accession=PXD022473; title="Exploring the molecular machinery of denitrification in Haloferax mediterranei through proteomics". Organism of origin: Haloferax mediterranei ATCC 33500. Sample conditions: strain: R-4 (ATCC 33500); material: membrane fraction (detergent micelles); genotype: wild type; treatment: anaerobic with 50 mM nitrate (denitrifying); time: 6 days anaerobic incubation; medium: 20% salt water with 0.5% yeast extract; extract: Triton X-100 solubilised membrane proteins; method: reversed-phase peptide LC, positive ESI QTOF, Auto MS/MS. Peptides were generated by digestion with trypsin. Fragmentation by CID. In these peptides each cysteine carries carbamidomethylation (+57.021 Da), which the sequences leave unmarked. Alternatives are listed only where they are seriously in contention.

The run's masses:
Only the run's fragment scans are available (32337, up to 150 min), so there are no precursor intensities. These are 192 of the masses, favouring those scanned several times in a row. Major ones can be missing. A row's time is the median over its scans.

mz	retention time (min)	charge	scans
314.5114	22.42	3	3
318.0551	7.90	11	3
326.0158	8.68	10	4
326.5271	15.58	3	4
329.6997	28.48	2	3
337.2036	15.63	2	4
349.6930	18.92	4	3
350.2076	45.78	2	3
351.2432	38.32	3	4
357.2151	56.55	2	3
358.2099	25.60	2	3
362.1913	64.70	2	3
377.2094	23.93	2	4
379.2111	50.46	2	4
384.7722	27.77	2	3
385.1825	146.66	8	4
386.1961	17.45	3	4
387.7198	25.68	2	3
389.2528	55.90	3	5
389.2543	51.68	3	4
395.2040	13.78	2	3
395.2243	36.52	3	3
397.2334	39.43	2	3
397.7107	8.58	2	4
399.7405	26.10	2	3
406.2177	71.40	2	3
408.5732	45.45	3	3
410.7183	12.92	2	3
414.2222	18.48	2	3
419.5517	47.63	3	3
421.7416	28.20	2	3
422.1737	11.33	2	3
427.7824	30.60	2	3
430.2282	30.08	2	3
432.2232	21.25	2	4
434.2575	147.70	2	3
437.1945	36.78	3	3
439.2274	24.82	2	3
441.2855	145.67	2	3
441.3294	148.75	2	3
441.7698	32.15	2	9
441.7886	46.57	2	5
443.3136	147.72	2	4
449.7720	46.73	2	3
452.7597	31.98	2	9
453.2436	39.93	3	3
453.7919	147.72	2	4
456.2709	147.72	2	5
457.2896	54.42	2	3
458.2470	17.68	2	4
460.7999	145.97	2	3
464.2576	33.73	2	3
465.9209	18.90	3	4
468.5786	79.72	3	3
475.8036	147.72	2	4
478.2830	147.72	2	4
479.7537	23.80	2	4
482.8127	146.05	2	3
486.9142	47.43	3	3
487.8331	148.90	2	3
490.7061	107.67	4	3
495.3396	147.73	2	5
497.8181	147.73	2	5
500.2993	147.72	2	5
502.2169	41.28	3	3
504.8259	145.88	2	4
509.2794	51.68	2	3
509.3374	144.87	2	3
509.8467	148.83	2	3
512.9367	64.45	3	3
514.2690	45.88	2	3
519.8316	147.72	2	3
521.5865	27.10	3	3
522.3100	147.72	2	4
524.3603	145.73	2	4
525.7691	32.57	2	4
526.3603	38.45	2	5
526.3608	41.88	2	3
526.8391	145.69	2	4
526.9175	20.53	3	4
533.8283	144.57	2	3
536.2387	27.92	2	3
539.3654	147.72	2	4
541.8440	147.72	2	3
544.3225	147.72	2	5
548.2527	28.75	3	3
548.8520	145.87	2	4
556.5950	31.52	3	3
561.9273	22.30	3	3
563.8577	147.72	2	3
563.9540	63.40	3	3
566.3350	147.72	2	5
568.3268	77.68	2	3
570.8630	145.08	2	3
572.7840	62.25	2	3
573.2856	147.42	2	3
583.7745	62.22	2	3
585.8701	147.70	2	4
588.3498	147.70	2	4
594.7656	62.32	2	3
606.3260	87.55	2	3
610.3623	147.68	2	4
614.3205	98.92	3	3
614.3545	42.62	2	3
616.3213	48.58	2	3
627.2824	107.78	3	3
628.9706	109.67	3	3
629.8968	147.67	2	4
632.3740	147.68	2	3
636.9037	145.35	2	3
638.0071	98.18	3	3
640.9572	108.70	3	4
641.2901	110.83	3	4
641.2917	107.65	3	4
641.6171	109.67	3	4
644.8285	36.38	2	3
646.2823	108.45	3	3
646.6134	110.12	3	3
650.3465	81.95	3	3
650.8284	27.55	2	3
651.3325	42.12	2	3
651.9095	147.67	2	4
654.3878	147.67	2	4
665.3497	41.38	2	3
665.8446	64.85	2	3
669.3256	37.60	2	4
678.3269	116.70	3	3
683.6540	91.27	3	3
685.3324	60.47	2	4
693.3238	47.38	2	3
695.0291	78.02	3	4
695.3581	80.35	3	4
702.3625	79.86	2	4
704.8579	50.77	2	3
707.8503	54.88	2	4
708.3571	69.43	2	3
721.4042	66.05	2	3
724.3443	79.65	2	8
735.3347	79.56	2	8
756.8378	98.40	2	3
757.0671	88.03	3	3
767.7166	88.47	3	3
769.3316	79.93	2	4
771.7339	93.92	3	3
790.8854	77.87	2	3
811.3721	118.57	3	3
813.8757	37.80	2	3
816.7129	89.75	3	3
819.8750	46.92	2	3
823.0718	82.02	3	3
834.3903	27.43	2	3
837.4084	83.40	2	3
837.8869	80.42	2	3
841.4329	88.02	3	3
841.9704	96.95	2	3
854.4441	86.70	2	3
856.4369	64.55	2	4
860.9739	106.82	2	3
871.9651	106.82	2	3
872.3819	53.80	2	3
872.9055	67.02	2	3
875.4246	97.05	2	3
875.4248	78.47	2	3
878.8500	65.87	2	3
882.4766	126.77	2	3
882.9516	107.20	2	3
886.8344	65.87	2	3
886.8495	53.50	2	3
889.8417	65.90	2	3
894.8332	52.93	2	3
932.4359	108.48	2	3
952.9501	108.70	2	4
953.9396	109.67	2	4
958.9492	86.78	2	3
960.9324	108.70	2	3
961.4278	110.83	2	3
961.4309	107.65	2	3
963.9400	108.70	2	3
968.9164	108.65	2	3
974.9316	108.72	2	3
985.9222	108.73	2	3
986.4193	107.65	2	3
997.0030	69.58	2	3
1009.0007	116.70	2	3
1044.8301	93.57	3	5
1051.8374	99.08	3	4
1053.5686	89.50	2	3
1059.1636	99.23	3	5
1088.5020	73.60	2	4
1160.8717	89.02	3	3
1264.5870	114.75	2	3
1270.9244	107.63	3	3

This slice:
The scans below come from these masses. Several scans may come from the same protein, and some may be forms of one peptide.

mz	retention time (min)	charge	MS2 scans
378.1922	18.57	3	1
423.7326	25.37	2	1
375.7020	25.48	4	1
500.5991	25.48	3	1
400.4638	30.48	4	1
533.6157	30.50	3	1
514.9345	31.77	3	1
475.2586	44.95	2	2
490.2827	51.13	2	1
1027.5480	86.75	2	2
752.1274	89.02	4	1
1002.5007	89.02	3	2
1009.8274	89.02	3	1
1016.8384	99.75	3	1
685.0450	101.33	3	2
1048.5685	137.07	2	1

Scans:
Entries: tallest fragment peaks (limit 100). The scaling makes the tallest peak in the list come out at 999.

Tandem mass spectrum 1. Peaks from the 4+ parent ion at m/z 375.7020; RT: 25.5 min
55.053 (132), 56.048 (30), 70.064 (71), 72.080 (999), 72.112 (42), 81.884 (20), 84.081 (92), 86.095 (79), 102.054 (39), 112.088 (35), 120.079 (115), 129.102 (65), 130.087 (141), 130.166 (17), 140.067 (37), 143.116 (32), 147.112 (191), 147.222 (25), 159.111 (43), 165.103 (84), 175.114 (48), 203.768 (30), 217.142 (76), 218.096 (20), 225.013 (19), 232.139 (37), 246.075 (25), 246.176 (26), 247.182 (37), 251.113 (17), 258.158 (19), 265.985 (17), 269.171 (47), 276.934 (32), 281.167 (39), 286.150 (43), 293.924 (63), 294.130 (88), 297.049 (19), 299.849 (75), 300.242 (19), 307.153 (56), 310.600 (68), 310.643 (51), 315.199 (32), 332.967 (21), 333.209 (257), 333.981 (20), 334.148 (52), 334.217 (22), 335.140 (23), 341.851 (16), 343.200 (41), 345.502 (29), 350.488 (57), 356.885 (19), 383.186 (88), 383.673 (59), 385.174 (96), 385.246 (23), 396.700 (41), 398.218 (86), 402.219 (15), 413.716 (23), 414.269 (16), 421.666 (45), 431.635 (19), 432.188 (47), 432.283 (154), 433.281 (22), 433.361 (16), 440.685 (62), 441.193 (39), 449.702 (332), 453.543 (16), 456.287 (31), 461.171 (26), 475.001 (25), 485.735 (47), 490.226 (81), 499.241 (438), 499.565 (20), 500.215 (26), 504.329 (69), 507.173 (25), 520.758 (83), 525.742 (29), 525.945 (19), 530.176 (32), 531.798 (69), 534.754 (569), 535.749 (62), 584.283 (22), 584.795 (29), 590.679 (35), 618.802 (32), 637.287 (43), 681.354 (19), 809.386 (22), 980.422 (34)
Suggested sequence: ERPDREDVAVSVK
Conf.: 0.99
Assigned peaks: y1 +K (147.112), y2 +V (246.176), y3 +S (333.209), y4 +V (432.283), b2 +ER (286.150), b7++ (449.702), b8++ +V (499.241), b9++ +A (534.754), b10++ +V (584.283), y1-H2O (129.102), y1-NH3 (130.087), y3-H2O (315.199), y4-H2O (414.269), b6-H2O++ (383.186), b6-NH3++ (383.673), b7-NH3++ (441.193), b8-NH3 (980.422), b8-H2O++ (490.226), b9-H2O++ (525.742), b11-H2O++ (618.802), a1 (102.054), a2 (258.158), imm P (70.064), imm V (72.080), imm K-NH3 (84.081)

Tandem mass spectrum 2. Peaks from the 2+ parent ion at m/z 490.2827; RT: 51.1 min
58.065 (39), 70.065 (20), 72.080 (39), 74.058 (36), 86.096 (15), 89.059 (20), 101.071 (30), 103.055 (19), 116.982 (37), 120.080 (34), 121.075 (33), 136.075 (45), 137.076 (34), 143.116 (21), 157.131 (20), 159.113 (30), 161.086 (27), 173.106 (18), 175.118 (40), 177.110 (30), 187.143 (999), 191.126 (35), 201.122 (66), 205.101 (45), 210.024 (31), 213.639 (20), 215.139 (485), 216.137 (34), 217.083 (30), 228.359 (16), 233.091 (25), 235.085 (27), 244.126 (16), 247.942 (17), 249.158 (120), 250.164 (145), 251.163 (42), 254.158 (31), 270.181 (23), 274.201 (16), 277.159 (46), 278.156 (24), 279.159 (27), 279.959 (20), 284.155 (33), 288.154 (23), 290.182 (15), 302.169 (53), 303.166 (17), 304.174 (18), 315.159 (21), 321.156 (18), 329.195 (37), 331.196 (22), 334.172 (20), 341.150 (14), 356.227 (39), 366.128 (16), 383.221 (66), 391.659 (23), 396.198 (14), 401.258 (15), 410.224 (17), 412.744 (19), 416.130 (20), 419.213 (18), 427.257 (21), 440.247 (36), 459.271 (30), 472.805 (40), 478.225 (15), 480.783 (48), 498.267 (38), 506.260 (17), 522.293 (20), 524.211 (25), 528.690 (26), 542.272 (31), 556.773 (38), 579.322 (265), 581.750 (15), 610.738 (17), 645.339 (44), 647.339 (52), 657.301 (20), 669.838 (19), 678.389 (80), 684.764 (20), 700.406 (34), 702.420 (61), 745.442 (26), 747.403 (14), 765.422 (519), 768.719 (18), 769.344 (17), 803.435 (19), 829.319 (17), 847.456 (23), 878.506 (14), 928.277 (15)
Suggested sequence: TISVGIAYR
Conf.: 0.99
Assigned peaks: y1 +R (175.118), y4 +IAY (522.293), y5 +G (579.322), y6 +V (678.389), y7 +S (765.422), y8 +I (878.506), b2 +TI (215.139), b3 +S (302.169), y2-NH3 (321.156), y7-H2O (747.403), b3-H2O (284.155), b5-H2O (440.247), a2 (187.143), int(IS) (201.122), int(SVG) (244.126), int(VGI) (270.181), imm V (72.080), imm L/I (86.096), imm Y (136.075)

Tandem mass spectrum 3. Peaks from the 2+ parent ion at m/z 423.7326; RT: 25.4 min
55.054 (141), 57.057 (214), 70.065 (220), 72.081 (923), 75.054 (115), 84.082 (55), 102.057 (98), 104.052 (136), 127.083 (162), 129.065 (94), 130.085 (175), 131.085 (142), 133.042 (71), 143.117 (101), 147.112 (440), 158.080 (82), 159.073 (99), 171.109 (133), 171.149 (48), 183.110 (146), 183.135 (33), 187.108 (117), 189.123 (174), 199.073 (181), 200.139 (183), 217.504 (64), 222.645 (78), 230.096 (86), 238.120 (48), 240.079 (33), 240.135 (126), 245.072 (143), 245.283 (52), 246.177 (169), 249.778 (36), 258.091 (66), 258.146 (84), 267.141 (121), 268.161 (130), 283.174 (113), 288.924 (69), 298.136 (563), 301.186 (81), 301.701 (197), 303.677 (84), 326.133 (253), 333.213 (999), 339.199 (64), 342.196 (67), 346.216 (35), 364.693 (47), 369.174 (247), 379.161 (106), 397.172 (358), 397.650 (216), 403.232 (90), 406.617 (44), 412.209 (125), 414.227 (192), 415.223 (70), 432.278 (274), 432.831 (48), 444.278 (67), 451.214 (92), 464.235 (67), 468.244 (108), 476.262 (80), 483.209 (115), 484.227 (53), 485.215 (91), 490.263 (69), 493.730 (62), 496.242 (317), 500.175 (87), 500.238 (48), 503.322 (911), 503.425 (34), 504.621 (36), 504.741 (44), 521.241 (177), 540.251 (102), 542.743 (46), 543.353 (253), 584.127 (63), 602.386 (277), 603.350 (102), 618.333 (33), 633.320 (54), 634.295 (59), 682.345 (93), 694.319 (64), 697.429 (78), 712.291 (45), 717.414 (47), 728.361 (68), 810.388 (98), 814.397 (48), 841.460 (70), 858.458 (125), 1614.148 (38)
Relative to scan 1, this peptide measures about 653.33 Da lighter. The peaks in common include that scan's y1, y2, y3 and y4.
Suggested sequence: EDVAVSVK
Conf.: 0.99
Assigned peaks: y1 +K (147.112), y2 +V (246.177), y3 +S (333.213), y4 +V (432.278), y5 +A (503.322), y6 +V (602.386), y6++ (301.701), y7 +D (717.414), y1-NH3 (130.085), b3-H2O (326.133), b4-H2O (397.172), b5-H2O (496.242), b7-H2O (682.345), a1 (102.057), precursor-NH3++ (415.223), int(AVS-H2O) (240.135), int(AVS) (258.146), imm V (72.081), imm K-NH3 (84.082)

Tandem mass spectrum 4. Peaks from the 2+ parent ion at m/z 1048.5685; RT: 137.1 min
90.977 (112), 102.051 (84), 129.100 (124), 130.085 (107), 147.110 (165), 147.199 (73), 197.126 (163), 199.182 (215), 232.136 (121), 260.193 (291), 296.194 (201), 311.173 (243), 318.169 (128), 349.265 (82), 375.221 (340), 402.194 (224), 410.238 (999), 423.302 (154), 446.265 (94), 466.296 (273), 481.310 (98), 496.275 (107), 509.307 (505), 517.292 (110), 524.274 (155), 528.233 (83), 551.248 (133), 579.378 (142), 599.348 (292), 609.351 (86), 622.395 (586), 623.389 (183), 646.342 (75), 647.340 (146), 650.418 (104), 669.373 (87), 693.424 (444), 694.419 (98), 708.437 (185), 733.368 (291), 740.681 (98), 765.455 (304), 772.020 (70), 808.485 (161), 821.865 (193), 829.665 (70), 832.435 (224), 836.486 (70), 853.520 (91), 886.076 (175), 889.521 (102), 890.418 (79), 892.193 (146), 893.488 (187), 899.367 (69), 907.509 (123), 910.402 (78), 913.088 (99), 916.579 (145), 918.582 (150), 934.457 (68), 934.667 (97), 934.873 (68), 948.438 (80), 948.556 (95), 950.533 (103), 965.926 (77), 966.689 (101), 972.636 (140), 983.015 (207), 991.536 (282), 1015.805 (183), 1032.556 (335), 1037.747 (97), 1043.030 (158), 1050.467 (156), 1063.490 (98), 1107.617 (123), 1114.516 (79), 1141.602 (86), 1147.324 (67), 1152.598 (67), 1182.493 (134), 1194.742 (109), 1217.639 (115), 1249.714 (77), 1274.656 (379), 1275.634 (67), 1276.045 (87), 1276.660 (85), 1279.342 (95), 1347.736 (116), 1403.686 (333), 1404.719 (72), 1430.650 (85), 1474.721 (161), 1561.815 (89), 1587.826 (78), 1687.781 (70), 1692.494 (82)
Suggested sequence: [Carbamyl]-APVVVLAEGANSLVSEAADLK
Conf.: 0.90
Assigned peaks: y2 +LK (260.193), y3 +D (375.221), y4 +A (446.265), y5 +A (517.292), y6 +E (646.342), y7 +S (733.368), y8 +V (832.435), y10 +SL (1032.556), y12 +AN (1217.639), y13 +G (1274.656), y14 +E (1403.686), y15 +A (1474.721), y16 +L (1587.826), y18++ +VV (893.488), y20++ +PV (991.536), b3 +[Carbamyl]-APV (311.173), b4 +V (410.238), b5 +V (509.307), b6 +L (622.395), b7 +A (693.424), b10 +EGA (950.533), y1-NH3 (130.085), y20-NH3++ (983.015), b16-H2O (1561.815), a5 (481.310), int(PV) (197.126), int(PVV) (296.194)

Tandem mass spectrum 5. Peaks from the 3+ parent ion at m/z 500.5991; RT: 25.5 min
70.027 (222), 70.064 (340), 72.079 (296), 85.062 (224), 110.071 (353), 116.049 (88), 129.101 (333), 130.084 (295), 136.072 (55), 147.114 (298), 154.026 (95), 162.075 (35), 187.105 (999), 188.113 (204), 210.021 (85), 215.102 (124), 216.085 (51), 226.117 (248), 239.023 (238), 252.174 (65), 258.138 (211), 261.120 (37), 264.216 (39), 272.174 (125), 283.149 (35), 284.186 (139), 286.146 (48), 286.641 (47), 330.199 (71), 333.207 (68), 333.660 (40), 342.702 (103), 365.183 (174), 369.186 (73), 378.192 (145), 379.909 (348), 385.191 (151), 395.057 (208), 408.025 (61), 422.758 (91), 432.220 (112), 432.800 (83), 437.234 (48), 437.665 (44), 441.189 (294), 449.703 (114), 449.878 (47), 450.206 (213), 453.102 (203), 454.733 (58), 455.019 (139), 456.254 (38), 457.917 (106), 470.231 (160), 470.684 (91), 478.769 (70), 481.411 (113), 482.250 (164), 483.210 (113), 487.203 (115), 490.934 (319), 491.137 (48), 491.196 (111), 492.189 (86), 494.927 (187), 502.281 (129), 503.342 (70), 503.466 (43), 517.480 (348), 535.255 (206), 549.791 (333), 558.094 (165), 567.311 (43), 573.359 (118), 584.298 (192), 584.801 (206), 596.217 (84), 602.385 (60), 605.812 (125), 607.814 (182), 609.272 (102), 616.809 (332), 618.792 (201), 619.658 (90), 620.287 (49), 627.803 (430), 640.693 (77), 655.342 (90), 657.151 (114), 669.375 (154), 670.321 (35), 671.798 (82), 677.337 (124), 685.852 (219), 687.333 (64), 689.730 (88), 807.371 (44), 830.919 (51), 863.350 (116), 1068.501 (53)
Same neutral mass as scan 1, in a different charge state and at about the same time. Shared peaks include that scan's b2, b7++, b10++, y1 and y3.
Suggested sequence: ERPDREDVAVSVK
Conf.: 0.99
Assigned peaks: y1 +K (147.114), y3 +SV (333.207), y6 +VAV (602.385), y11++ (607.814), b2 +ER (286.146), b7++ (449.703), b9 +VA (1068.501), b10++ +V (584.298), b11++ +S (627.803), b12++ +V (677.337), y1-H2O (129.101), y1-NH3 (130.084), b7-NH3++ (441.189), b11-H2O++ (618.792), precursor-NH3+++ (494.927), int(RPD) (369.186), imm P (70.064), imm V (72.079), b10++ isotope (584.801)

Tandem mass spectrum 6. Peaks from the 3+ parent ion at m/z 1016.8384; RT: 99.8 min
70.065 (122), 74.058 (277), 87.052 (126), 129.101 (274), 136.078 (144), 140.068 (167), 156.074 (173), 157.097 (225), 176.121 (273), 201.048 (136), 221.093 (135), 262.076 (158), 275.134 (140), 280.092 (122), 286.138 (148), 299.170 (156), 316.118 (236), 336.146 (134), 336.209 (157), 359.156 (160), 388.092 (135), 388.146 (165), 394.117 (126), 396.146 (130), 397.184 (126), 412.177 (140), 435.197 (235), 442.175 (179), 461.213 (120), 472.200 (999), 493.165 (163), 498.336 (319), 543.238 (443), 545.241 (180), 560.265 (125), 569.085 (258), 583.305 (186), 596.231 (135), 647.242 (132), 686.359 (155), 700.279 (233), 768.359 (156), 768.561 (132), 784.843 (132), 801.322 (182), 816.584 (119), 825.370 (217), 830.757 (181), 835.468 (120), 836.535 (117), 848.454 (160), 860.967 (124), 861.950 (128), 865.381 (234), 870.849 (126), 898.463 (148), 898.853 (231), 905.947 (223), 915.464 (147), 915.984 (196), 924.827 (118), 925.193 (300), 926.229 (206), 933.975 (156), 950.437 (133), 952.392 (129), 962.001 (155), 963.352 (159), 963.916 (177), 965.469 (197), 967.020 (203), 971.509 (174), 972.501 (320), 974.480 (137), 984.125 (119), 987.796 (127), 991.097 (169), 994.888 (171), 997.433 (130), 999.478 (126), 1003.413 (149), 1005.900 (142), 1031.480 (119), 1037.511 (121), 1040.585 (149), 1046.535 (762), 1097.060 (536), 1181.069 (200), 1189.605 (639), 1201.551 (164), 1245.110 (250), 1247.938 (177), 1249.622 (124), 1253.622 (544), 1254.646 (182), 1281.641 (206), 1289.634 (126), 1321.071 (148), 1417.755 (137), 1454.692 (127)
Suggested sequence: [Carbamyl]-IEDAAQGQTPEETLDAFESHPAVAPLIR
Conf.: 0.40
Assigned peaks: y4 (498.336), y8 (836.535), y19++ (1046.535), y20++ +T (1097.060), y22++ +GQ (1189.605), y23++ +Q (1253.622), b1 +[Carbamyl]-I (157.097), b2 +E (286.138), b4 +DA (472.200), b5 +A (543.238), y22-NH3++ (1181.069), y23-NH3++ (1245.110), a1 (129.101), imm P (70.065), imm T (74.058)

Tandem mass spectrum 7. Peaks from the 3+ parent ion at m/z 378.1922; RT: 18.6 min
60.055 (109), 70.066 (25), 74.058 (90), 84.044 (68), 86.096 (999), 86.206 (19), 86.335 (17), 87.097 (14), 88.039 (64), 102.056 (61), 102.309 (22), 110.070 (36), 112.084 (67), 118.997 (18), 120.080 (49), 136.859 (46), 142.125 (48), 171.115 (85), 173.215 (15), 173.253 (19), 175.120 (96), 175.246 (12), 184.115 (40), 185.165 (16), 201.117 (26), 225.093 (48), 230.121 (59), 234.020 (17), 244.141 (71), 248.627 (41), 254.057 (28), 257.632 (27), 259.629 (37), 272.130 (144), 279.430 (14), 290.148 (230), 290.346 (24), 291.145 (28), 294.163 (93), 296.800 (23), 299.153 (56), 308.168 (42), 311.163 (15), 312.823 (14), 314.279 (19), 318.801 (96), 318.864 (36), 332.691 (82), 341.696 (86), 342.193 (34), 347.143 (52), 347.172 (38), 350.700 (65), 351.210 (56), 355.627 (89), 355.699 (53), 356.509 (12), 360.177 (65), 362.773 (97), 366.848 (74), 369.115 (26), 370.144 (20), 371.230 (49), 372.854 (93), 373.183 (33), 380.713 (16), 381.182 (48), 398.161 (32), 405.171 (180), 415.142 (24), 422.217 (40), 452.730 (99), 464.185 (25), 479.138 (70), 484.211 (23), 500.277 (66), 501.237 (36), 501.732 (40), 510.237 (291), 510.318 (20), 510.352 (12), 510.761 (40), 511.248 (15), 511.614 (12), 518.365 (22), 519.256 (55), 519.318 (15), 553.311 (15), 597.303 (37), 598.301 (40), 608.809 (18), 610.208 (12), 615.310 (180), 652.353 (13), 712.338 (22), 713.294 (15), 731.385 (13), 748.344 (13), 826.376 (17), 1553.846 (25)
Suggested sequence: LDRETIDDR
Conf.: 0.99
Assigned peaks: y1 +R (175.120), y2 +D (290.148), y3 +D (405.171), y4++ +I (259.629), y6 +ET (748.344), y7++ +R (452.730), y8++ +D (510.237), b4++ (257.632), b5 +T (615.310), b7++ +ID (422.217), y4-NH3 (501.237), y8-NH3++ (501.732), b4-H2O++ (248.627), b5-H2O (597.303), b5-H2O++ (299.153), b6-H2O++ (355.699), imm E-H2O (84.044), imm L/I (86.096), imm D (88.039), imm E (102.056)

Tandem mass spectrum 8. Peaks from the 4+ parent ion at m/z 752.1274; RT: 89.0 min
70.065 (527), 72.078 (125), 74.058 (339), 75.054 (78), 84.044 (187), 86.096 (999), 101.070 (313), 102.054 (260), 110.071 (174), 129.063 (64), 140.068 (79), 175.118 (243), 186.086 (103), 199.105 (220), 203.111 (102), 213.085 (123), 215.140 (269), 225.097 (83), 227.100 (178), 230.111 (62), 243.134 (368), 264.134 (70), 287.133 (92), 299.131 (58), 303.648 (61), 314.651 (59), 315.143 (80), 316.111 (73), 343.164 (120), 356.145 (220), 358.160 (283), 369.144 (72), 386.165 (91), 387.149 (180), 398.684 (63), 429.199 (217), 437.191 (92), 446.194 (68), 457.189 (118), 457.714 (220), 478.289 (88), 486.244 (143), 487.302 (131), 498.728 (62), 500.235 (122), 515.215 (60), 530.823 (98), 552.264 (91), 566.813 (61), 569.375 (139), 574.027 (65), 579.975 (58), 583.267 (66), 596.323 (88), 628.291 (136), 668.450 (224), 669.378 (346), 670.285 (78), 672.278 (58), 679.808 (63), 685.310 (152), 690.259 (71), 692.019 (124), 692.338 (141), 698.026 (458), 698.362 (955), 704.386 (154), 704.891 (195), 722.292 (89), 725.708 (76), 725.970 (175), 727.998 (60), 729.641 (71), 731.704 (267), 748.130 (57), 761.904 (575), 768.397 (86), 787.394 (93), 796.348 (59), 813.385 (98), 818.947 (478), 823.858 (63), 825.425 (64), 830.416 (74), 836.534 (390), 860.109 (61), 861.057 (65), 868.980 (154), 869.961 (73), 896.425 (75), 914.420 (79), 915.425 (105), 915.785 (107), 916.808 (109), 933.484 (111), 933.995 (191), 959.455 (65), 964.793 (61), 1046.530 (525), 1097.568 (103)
Suggested sequence: IEDAAQGQTPEETLDAFESHPAVAPLIR
Conf.: 0.99
Assigned peaks: y1 +R (175.118), y5 (569.375), y6 +V (668.450), y8 +PA (836.534), y9++ +H (487.302), y10++ +S (530.823), y13++ +AFE (704.386), y14++ +D (761.904), y16++ +TL (868.980), y17++ +E (933.484), y19++ +PE (1046.530), y19+++ (698.026), y20+++ +T (731.704), y27+++ (964.793), b2 +IE (243.134), b3 +D (358.160), b4 +A (429.199), b5 +A (500.235), b6 +Q (628.291), b7 +G (685.310), b8 +Q (813.385), b9 +T (914.420), b8-NH3 (796.348), b9-H2O (896.425), a2 (215.140), int(QG) (186.086), int(TP) (199.105), int(SH) (225.097), int(PE) (227.100), int(GQT) (287.133), int(EDA) (316.111), int(PEE) (356.145), int(DAAQ) (386.165), int(EDAA) (387.149), int(TPEE) (457.189), imm P (70.065), imm V (72.078), imm E-H2O (84.044), imm L/I (86.096), imm Q (101.070), imm E (102.054), imm H (110.071), y19+++ isotope (698.362), y13++ isotope (704.891)

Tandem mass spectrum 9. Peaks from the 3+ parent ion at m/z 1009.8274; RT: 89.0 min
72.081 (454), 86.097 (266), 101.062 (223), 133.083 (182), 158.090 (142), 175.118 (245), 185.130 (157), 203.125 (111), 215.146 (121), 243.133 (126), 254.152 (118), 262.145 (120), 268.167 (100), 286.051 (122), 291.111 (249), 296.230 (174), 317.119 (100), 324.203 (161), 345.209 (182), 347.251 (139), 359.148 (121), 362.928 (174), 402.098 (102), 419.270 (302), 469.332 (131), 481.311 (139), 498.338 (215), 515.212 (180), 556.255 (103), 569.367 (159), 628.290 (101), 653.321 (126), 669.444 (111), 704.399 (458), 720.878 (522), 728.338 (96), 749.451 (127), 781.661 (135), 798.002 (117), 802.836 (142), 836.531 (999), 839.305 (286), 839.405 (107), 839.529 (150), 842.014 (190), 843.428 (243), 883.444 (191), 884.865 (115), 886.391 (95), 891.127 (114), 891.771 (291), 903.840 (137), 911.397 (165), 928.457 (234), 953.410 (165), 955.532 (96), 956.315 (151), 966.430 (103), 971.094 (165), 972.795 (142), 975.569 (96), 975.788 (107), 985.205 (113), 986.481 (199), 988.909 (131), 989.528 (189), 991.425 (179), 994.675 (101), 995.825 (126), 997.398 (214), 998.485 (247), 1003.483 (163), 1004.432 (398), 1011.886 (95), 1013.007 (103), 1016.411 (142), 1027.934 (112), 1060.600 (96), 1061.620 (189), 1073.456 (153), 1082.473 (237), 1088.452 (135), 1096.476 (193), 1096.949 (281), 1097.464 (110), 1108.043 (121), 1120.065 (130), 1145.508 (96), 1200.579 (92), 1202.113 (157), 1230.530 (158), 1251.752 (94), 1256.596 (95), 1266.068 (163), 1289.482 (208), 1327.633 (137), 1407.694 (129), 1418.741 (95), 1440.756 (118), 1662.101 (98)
Suggested sequence: IEDAAQGQTPEETLDAFESHPAVAPLIR with a sodium ion in place of a proton (+21.982 Da) (unlocalised)
Conf.: 0.40
Assigned peaks: y1 +R (175.118), y4 +PLI (498.338), y5 +A (569.367), y8 +PAV (836.531), y10 +SH (1060.600), y13++ +AFE (704.399), y20++ (1108.043), y22++ +GQ (1200.579), b2 +IE (243.133), b6 (628.290), b20++ (1096.476), y1-NH3 (158.090), y4-NH3 (481.311), int(PAV) (268.167), imm V (72.081), imm L/I (86.097)

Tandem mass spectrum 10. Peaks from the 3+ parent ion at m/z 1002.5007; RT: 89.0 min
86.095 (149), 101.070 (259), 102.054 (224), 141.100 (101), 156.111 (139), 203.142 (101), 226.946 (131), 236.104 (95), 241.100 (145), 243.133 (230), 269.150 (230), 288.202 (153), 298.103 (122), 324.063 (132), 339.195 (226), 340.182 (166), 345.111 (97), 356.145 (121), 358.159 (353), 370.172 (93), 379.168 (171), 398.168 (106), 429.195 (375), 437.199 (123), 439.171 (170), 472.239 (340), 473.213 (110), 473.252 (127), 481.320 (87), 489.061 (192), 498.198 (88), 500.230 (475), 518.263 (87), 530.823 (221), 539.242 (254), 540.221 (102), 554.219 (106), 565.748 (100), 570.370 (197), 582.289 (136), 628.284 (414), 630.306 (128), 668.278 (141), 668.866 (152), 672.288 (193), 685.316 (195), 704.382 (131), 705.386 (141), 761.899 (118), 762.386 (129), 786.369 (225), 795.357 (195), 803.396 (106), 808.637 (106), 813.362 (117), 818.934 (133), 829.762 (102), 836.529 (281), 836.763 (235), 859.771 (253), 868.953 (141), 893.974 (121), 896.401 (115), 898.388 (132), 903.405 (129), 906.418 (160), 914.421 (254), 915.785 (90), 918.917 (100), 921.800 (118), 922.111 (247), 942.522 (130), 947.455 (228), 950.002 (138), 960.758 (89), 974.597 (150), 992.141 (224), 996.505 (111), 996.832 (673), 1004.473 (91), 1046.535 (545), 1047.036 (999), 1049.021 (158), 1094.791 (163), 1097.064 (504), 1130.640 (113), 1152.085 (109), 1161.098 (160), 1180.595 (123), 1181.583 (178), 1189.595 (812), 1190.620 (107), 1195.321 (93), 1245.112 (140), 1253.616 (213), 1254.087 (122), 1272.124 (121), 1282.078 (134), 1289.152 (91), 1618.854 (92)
The same neutral mass as scan 8, in a different charge state and at about the same time. Recurring here: that scan's b6, b7, b9, y8, y10++, y13++, y14++ and y19++.
Suggested sequence: IEDAAQGQTPEETLDAFESHPAVAPLIR
Conf.: 0.99
Assigned peaks: y2 +IR (288.202), y8 (836.529), y10++ +SH (530.823), y12++ +FE (668.866), y13++ +A (704.382), y14++ +D (761.899), y16++ +TL (868.953), y19++ +PEE (1046.535), y20++ +T (1097.064), y21++ +Q (1161.098), y22++ +G (1189.595), y23++ +Q (1253.616), y24++ +A (1289.152), b2 +IE (243.133), b3 +D (358.159), b4 +A (429.195), b5 +A (500.230), b6 +Q (628.284), b7 +G (685.316), b8 +Q (813.362), b9 +T (914.421), y4-NH3 (481.320), y15-NH3 (1618.854), y21-H2O++ (1152.085), y22-H2O++ (1180.595), y23-NH3++ (1245.112), b7-NH3 (668.278), b8-H2O (795.357), b9-H2O (896.401), a5 (472.239), precursor-H2O+++ (996.505), precursor-NH3+++ (996.832), int(PEE) (356.145), imm L/I (86.095), imm Q (101.070), imm E (102.054), y19++ isotope (1047.036)

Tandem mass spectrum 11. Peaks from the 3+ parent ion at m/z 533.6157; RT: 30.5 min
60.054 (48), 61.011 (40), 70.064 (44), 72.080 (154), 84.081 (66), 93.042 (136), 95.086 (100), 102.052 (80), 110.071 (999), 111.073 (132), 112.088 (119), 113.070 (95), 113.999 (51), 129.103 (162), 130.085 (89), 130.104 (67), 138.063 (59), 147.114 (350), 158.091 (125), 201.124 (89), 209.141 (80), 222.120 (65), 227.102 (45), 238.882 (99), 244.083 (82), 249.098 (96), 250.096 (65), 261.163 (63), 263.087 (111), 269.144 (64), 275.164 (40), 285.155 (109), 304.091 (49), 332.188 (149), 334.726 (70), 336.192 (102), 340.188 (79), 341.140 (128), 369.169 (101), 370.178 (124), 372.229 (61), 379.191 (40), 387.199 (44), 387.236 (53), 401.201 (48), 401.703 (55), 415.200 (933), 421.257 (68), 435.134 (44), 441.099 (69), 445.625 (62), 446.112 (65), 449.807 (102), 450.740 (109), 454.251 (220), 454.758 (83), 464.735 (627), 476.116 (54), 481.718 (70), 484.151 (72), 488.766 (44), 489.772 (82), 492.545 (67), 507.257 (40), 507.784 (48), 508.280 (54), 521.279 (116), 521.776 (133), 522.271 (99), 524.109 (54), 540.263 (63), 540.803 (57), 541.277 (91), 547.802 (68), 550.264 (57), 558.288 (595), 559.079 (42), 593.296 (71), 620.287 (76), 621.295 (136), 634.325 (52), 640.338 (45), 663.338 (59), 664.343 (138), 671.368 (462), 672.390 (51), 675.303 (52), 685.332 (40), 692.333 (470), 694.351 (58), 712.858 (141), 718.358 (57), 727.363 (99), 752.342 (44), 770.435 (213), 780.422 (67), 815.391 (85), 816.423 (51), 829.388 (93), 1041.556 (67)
Suggested sequence: RTEYAAHVIPEGGAK
Conf.: 0.99
Assigned peaks: y1 +K (147.114), y4 +GGA (332.188), y6 +PE (558.288), y7 +I (671.368), y7++ (336.192), y8 +V (770.435), y9++ +H (454.251), y10++ +A (489.772), b3 +RTE (387.199), b4 +Y (550.264), b5 +A (621.295), b6 +A (692.333), b7 +H (829.388), b7++ (415.200), b8++ +V (464.735), b9 +I (1041.556), b9++ (521.279), b11++ +PE (634.325), y1-H2O (129.103), y1-NH3 (130.085), y2-NH3 (201.124), y5-H2O++ (222.120), y14-H2O++ (712.858), b3-NH3 (370.178), b6-NH3 (675.303), b14-NH3++ (718.358), a6 (664.343), int(PE) (227.102), int(IPE) (340.188), int(AHVI) (421.257), imm P (70.064), imm V (72.080), imm K-NH3 (84.081), imm H (110.071), imm R-NH3 (112.088), imm H isotope (111.073), b9++ isotope (521.776)

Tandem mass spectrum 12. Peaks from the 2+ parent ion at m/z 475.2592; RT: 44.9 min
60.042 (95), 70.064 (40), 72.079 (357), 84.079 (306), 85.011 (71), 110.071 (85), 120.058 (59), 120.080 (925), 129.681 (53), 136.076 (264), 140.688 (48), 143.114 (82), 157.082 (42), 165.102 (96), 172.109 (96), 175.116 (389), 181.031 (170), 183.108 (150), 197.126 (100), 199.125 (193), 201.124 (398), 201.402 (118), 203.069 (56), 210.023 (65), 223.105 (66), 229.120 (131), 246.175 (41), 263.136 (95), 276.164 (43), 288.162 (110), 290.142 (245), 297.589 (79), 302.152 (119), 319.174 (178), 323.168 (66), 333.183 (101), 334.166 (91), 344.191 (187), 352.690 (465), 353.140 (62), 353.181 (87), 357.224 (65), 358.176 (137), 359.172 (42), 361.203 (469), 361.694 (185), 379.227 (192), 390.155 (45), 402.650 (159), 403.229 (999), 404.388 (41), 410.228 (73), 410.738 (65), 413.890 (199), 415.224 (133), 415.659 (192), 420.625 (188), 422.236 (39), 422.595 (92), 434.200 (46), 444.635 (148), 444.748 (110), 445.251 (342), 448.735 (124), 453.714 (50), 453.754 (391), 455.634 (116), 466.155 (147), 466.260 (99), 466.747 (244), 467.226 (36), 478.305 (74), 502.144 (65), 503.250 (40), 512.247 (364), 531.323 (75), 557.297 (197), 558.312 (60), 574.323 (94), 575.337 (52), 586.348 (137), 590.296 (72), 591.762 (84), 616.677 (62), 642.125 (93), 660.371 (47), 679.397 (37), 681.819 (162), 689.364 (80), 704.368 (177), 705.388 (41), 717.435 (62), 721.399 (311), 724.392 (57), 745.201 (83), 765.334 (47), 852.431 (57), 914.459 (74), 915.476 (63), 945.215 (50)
Suggested sequence: EVFK[Carbamyl]LDR
Conf.: 0.85
Assigned peaks: y2 +DR (290.142), y3 +L (403.229), y5 +FK[Carbamyl] (721.399), y5++ (361.203), y6++ +V (410.738), b2 +EV (229.120), b5 +FK[Carbamyl]L (660.371), y5-NH3 (704.368), y5-NH3++ (352.690), b3-H2O (358.176), a2 (201.124), precursor-NH3++ (466.747), imm V (72.079), imm F (120.080)

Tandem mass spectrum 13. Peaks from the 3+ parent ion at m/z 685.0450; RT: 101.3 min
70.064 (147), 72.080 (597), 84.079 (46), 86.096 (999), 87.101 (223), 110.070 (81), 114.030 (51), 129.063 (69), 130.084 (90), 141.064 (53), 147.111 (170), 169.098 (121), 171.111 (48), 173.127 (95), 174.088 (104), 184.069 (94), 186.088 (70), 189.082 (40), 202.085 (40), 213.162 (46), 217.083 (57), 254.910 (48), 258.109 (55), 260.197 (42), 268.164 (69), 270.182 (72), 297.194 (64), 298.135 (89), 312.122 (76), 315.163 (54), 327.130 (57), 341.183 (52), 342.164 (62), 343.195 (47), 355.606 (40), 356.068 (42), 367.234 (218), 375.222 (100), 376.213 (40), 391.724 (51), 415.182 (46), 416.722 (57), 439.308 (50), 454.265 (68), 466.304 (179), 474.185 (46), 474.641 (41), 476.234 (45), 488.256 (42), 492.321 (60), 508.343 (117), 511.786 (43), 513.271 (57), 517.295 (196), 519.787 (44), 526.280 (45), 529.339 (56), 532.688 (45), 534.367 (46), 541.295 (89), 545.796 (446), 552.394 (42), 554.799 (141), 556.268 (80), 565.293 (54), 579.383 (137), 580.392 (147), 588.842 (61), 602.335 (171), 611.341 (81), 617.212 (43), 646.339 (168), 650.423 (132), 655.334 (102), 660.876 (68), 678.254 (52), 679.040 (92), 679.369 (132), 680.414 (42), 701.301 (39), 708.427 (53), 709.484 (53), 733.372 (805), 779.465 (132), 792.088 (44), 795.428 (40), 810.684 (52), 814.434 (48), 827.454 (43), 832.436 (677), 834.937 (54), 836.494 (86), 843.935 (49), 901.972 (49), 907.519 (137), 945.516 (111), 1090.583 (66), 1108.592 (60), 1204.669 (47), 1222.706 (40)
Relative to scan 4, this peptide measures about 43.01 Da lighter. Recurring here: that scan's y2, y3, y5, y6, y7 and y8. Shifted by that mass: scan 4's b3 to 268.164, b4 to 367.234, b5 to 466.304, b6 to 579.383, b7 to 650.423.
Suggested sequence: APVVVLAEGANSLVSEAADLK
Conf.: 0.99
Assigned peaks: y1 +K (147.111), y2 +L (260.197), y3 +D (375.222), y5 +AA (517.295), y6 +E (646.339), y7 +S (733.372), y8 +V (832.436), y8++ (416.722), y9 +L (945.516), y17++ (843.935), b2 +AP (169.098), b3 +V (268.164), b4 +V (367.234), b5 +V (466.304), b6 +L (579.383), b7 +A (650.423), b8 +E (779.465), b9 +G (836.494), b10 +A (907.519), b12 +NS (1108.592), y1-NH3 (130.084), y6-NH3++ (315.163), y8-H2O (814.434), y11-NH3++ (565.293), y17-H2O++ (834.937), b12-H2O (1090.583), b13-NH3 (1204.669), precursor-H2O+++ (679.040), precursor-NH3+++ (679.369), int(AN) (186.088), int(AEG) (258.109), imm P (70.064), imm V (72.080), imm K-NH3 (84.079), imm L/I (86.096)

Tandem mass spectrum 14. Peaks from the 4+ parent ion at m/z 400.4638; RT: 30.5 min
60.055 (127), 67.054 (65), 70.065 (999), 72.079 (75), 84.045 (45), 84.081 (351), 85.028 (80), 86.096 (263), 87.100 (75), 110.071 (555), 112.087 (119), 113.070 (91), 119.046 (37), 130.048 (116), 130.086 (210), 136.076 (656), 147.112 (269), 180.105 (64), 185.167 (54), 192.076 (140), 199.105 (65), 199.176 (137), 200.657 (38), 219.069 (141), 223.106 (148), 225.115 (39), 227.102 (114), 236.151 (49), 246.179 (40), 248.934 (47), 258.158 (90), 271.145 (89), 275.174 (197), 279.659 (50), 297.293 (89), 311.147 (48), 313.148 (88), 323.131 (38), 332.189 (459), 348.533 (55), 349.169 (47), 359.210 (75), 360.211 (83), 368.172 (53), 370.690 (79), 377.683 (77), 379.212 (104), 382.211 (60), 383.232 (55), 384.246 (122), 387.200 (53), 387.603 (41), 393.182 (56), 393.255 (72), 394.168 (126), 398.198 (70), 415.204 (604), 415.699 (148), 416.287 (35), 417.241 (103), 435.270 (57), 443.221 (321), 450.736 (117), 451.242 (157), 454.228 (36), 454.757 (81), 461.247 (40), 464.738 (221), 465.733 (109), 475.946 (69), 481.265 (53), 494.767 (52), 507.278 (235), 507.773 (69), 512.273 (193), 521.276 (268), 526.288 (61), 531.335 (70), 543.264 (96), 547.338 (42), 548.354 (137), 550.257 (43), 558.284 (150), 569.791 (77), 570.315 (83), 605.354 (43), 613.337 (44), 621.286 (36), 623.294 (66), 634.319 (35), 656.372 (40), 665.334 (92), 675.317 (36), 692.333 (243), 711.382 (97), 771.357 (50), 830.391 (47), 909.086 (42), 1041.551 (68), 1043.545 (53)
Same neutral mass as scan 11, in a different charge state and at about the same time. Shared peaks include scan 11's b7++, b8++, b9, b9++, b11++, y1, y4 and y6.
Suggested sequence: RTEYAAHVIPEGGAK
Conf.: 0.99
Assigned peaks: y1 +K (147.112), y3 +GA (275.174), y4 +G (332.189), y6 +PE (558.284), b2 +RT (258.158), b3 +E (387.200), b4 +Y (550.257), b5++ +A (311.147), b6 +A (692.333), b7++ +H (415.204), b8++ +V (464.738), b9 +I (1041.551), b9++ (521.276), b11++ +PE (634.319), y1-NH3 (130.086), y5-H2O (443.221), y10-NH3++ (481.265), b6-NH3 (675.317), b9-H2O++ (512.273), a3 (359.210), int(PE-CO) (199.105), int(PE) (227.102), imm P (70.065), imm V (72.079), imm E-H2O (84.045), imm K-NH3 (84.081), imm L/I (86.096), imm H (110.071), imm R-NH3 (112.087), imm Y (136.076)

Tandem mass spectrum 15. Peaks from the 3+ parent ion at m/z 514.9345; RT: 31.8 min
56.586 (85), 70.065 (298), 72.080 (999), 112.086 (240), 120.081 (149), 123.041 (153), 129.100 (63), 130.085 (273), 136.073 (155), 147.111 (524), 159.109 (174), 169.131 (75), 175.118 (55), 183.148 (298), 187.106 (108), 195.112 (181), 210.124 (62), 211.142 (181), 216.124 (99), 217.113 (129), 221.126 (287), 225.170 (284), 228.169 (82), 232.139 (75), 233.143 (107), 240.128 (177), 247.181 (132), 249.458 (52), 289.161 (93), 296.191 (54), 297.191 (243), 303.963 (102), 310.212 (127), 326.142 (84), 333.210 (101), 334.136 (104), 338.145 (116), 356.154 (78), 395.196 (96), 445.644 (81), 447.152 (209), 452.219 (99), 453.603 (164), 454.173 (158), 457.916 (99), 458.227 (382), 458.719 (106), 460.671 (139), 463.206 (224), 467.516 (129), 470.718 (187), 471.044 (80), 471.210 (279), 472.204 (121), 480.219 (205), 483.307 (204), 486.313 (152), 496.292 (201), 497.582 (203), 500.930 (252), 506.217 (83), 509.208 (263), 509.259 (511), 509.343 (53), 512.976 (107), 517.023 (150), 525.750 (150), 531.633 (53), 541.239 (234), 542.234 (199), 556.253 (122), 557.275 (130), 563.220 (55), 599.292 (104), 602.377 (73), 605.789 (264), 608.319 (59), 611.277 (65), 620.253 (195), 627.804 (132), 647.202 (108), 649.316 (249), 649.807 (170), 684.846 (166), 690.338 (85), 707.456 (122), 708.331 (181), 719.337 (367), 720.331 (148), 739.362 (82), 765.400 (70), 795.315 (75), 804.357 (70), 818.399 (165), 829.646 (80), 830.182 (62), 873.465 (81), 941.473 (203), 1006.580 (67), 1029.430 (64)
Relative to scan 1, this peptide measures about 43.00 Da heavier. The peaks in common include scan 1's y1 and y3. Shifted by that mass, divided by the ion's charge: that scan's b7++ to 471.210, b9++ to 556.253, b10++ to 605.789.
Suggested sequence: [Carbamyl]-ERPDREDVAVSVK
Conf.: 0.65
Assigned peaks: y1 +K (147.111), y3 +SV (333.210), y6 +VAV (602.377), b4 (541.239), b7++ +RED (471.210), b9++ +VA (556.253), b10++ +V (605.789), b11++ +S (649.316), y1-H2O (129.100), y1-NH3 (130.085), y2-H2O (228.169), b12-NH3++ (690.338), precursor-NH3+++ (509.259), imm P (70.065), imm V (72.080), imm R-NH3 (112.086)

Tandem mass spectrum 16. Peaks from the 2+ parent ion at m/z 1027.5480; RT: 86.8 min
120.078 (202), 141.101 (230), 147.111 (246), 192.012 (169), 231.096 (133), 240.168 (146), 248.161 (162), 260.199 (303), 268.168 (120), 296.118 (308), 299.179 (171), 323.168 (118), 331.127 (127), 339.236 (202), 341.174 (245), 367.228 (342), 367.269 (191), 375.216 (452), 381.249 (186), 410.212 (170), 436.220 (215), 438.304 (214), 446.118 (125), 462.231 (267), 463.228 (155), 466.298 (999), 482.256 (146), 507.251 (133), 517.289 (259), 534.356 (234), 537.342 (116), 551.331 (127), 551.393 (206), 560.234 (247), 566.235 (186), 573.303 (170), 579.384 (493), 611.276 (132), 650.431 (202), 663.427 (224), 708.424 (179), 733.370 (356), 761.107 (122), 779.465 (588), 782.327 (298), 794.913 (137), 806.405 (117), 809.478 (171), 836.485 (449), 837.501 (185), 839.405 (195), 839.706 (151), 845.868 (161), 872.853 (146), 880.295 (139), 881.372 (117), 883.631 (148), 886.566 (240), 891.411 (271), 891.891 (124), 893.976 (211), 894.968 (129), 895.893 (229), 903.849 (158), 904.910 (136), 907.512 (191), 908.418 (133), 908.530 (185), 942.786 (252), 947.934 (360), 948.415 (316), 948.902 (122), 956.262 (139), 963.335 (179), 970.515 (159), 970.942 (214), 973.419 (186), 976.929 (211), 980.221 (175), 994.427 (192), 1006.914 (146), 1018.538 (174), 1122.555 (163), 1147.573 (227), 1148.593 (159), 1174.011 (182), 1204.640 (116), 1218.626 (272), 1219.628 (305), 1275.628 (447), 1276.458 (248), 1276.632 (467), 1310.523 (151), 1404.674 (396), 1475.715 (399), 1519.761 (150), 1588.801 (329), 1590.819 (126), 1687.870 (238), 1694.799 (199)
Relative to scan 13, this peptide measures about 0.97 Da heavier. Recurring here: that scan's b7, b8, b9, b10, y1, y2, y5 and y7.
Suggested sequence: APVVVLAEGAN[Deamidated]SLVSEAADLK
Conf.: 0.85
Assigned peaks: y1 +K (147.111), y2 +L (260.199), y5 +AAD (517.289), y7 +SE (733.370), y11 (1147.573), y12 +A (1218.626), y13 +G (1275.628), y14 +E (1404.674), y15 +A (1475.715), y16 +L (1588.801), y16++ (794.913), y17 +V (1687.870), y18++ +V (893.976), b3 +APV (268.168), b4 +V (367.228), b5 +V (466.298), b6 +L (579.384), b7 +A (650.431), b8 +E (779.465), b9 +G (836.485), b10 +A (907.512), b13-H2O (1204.640), b17-H2O (1590.819), a2 (141.101), a3 (240.168), a4 (339.236), a5 (438.304), a6 (551.393), precursor-H2O++ (1018.538), y12 isotope (1219.628), y13 isotope (1276.632)

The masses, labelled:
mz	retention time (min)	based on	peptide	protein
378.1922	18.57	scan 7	LDRETIDDR	fixC
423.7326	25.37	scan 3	EDVAVSVK	fixC
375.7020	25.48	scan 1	ERPDREDVAVSVK	fixC
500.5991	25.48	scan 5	ERPDREDVAVSVK	fixC
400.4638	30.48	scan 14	RTEYAAHVIPEGGAK	fixC
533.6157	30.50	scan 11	RTEYAAHVIPEGGAK	fixC
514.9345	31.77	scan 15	[Carbamyl]-ERPDREDVAVSVK (uncertain)	fixC, if the peptide is right
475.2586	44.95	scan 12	EVFK[Carbamyl]LDR	fixC
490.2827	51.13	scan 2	TISVGIAYR	fixC
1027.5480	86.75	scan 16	APVVVLAEGAN[Deamidated]SLVSEAADLK	fixC
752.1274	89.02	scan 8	IEDAAQGQTPEETLDAFESHPAVAPLIR	fixC
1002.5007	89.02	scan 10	IEDAAQGQTPEETLDAFESHPAVAPLIR	fixC
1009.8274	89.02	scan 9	IEDAAQGQTPEETLDAFESHPAVAPLIR plus a sodium ion in place of a proton (+21.982 Da), site not determined (only a guess)	fixC, if the peptide is right
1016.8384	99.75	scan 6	[Carbamyl]-IEDAAQGQTPEETLDAFESHPAVAPLIR (only a guess)	fixC, if the peptide is right
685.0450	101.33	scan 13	APVVVLAEGANSLVSEAADLK	fixC
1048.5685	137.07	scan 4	[Carbamyl]-APVVVLAEGANSLVSEAADLK	fixC

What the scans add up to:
- Scans 1, 2, 3, 4, 5, 7, 8, 10, 11, 12, 13, 14 and 16: 8 peptides of FAD-dependent oxidoreductase (fixC, I3R5W1). These scans cover residues 176-222, 256-292 and 296-310 of its 457 residues. Scans 6, 9 and 15 may belong here too.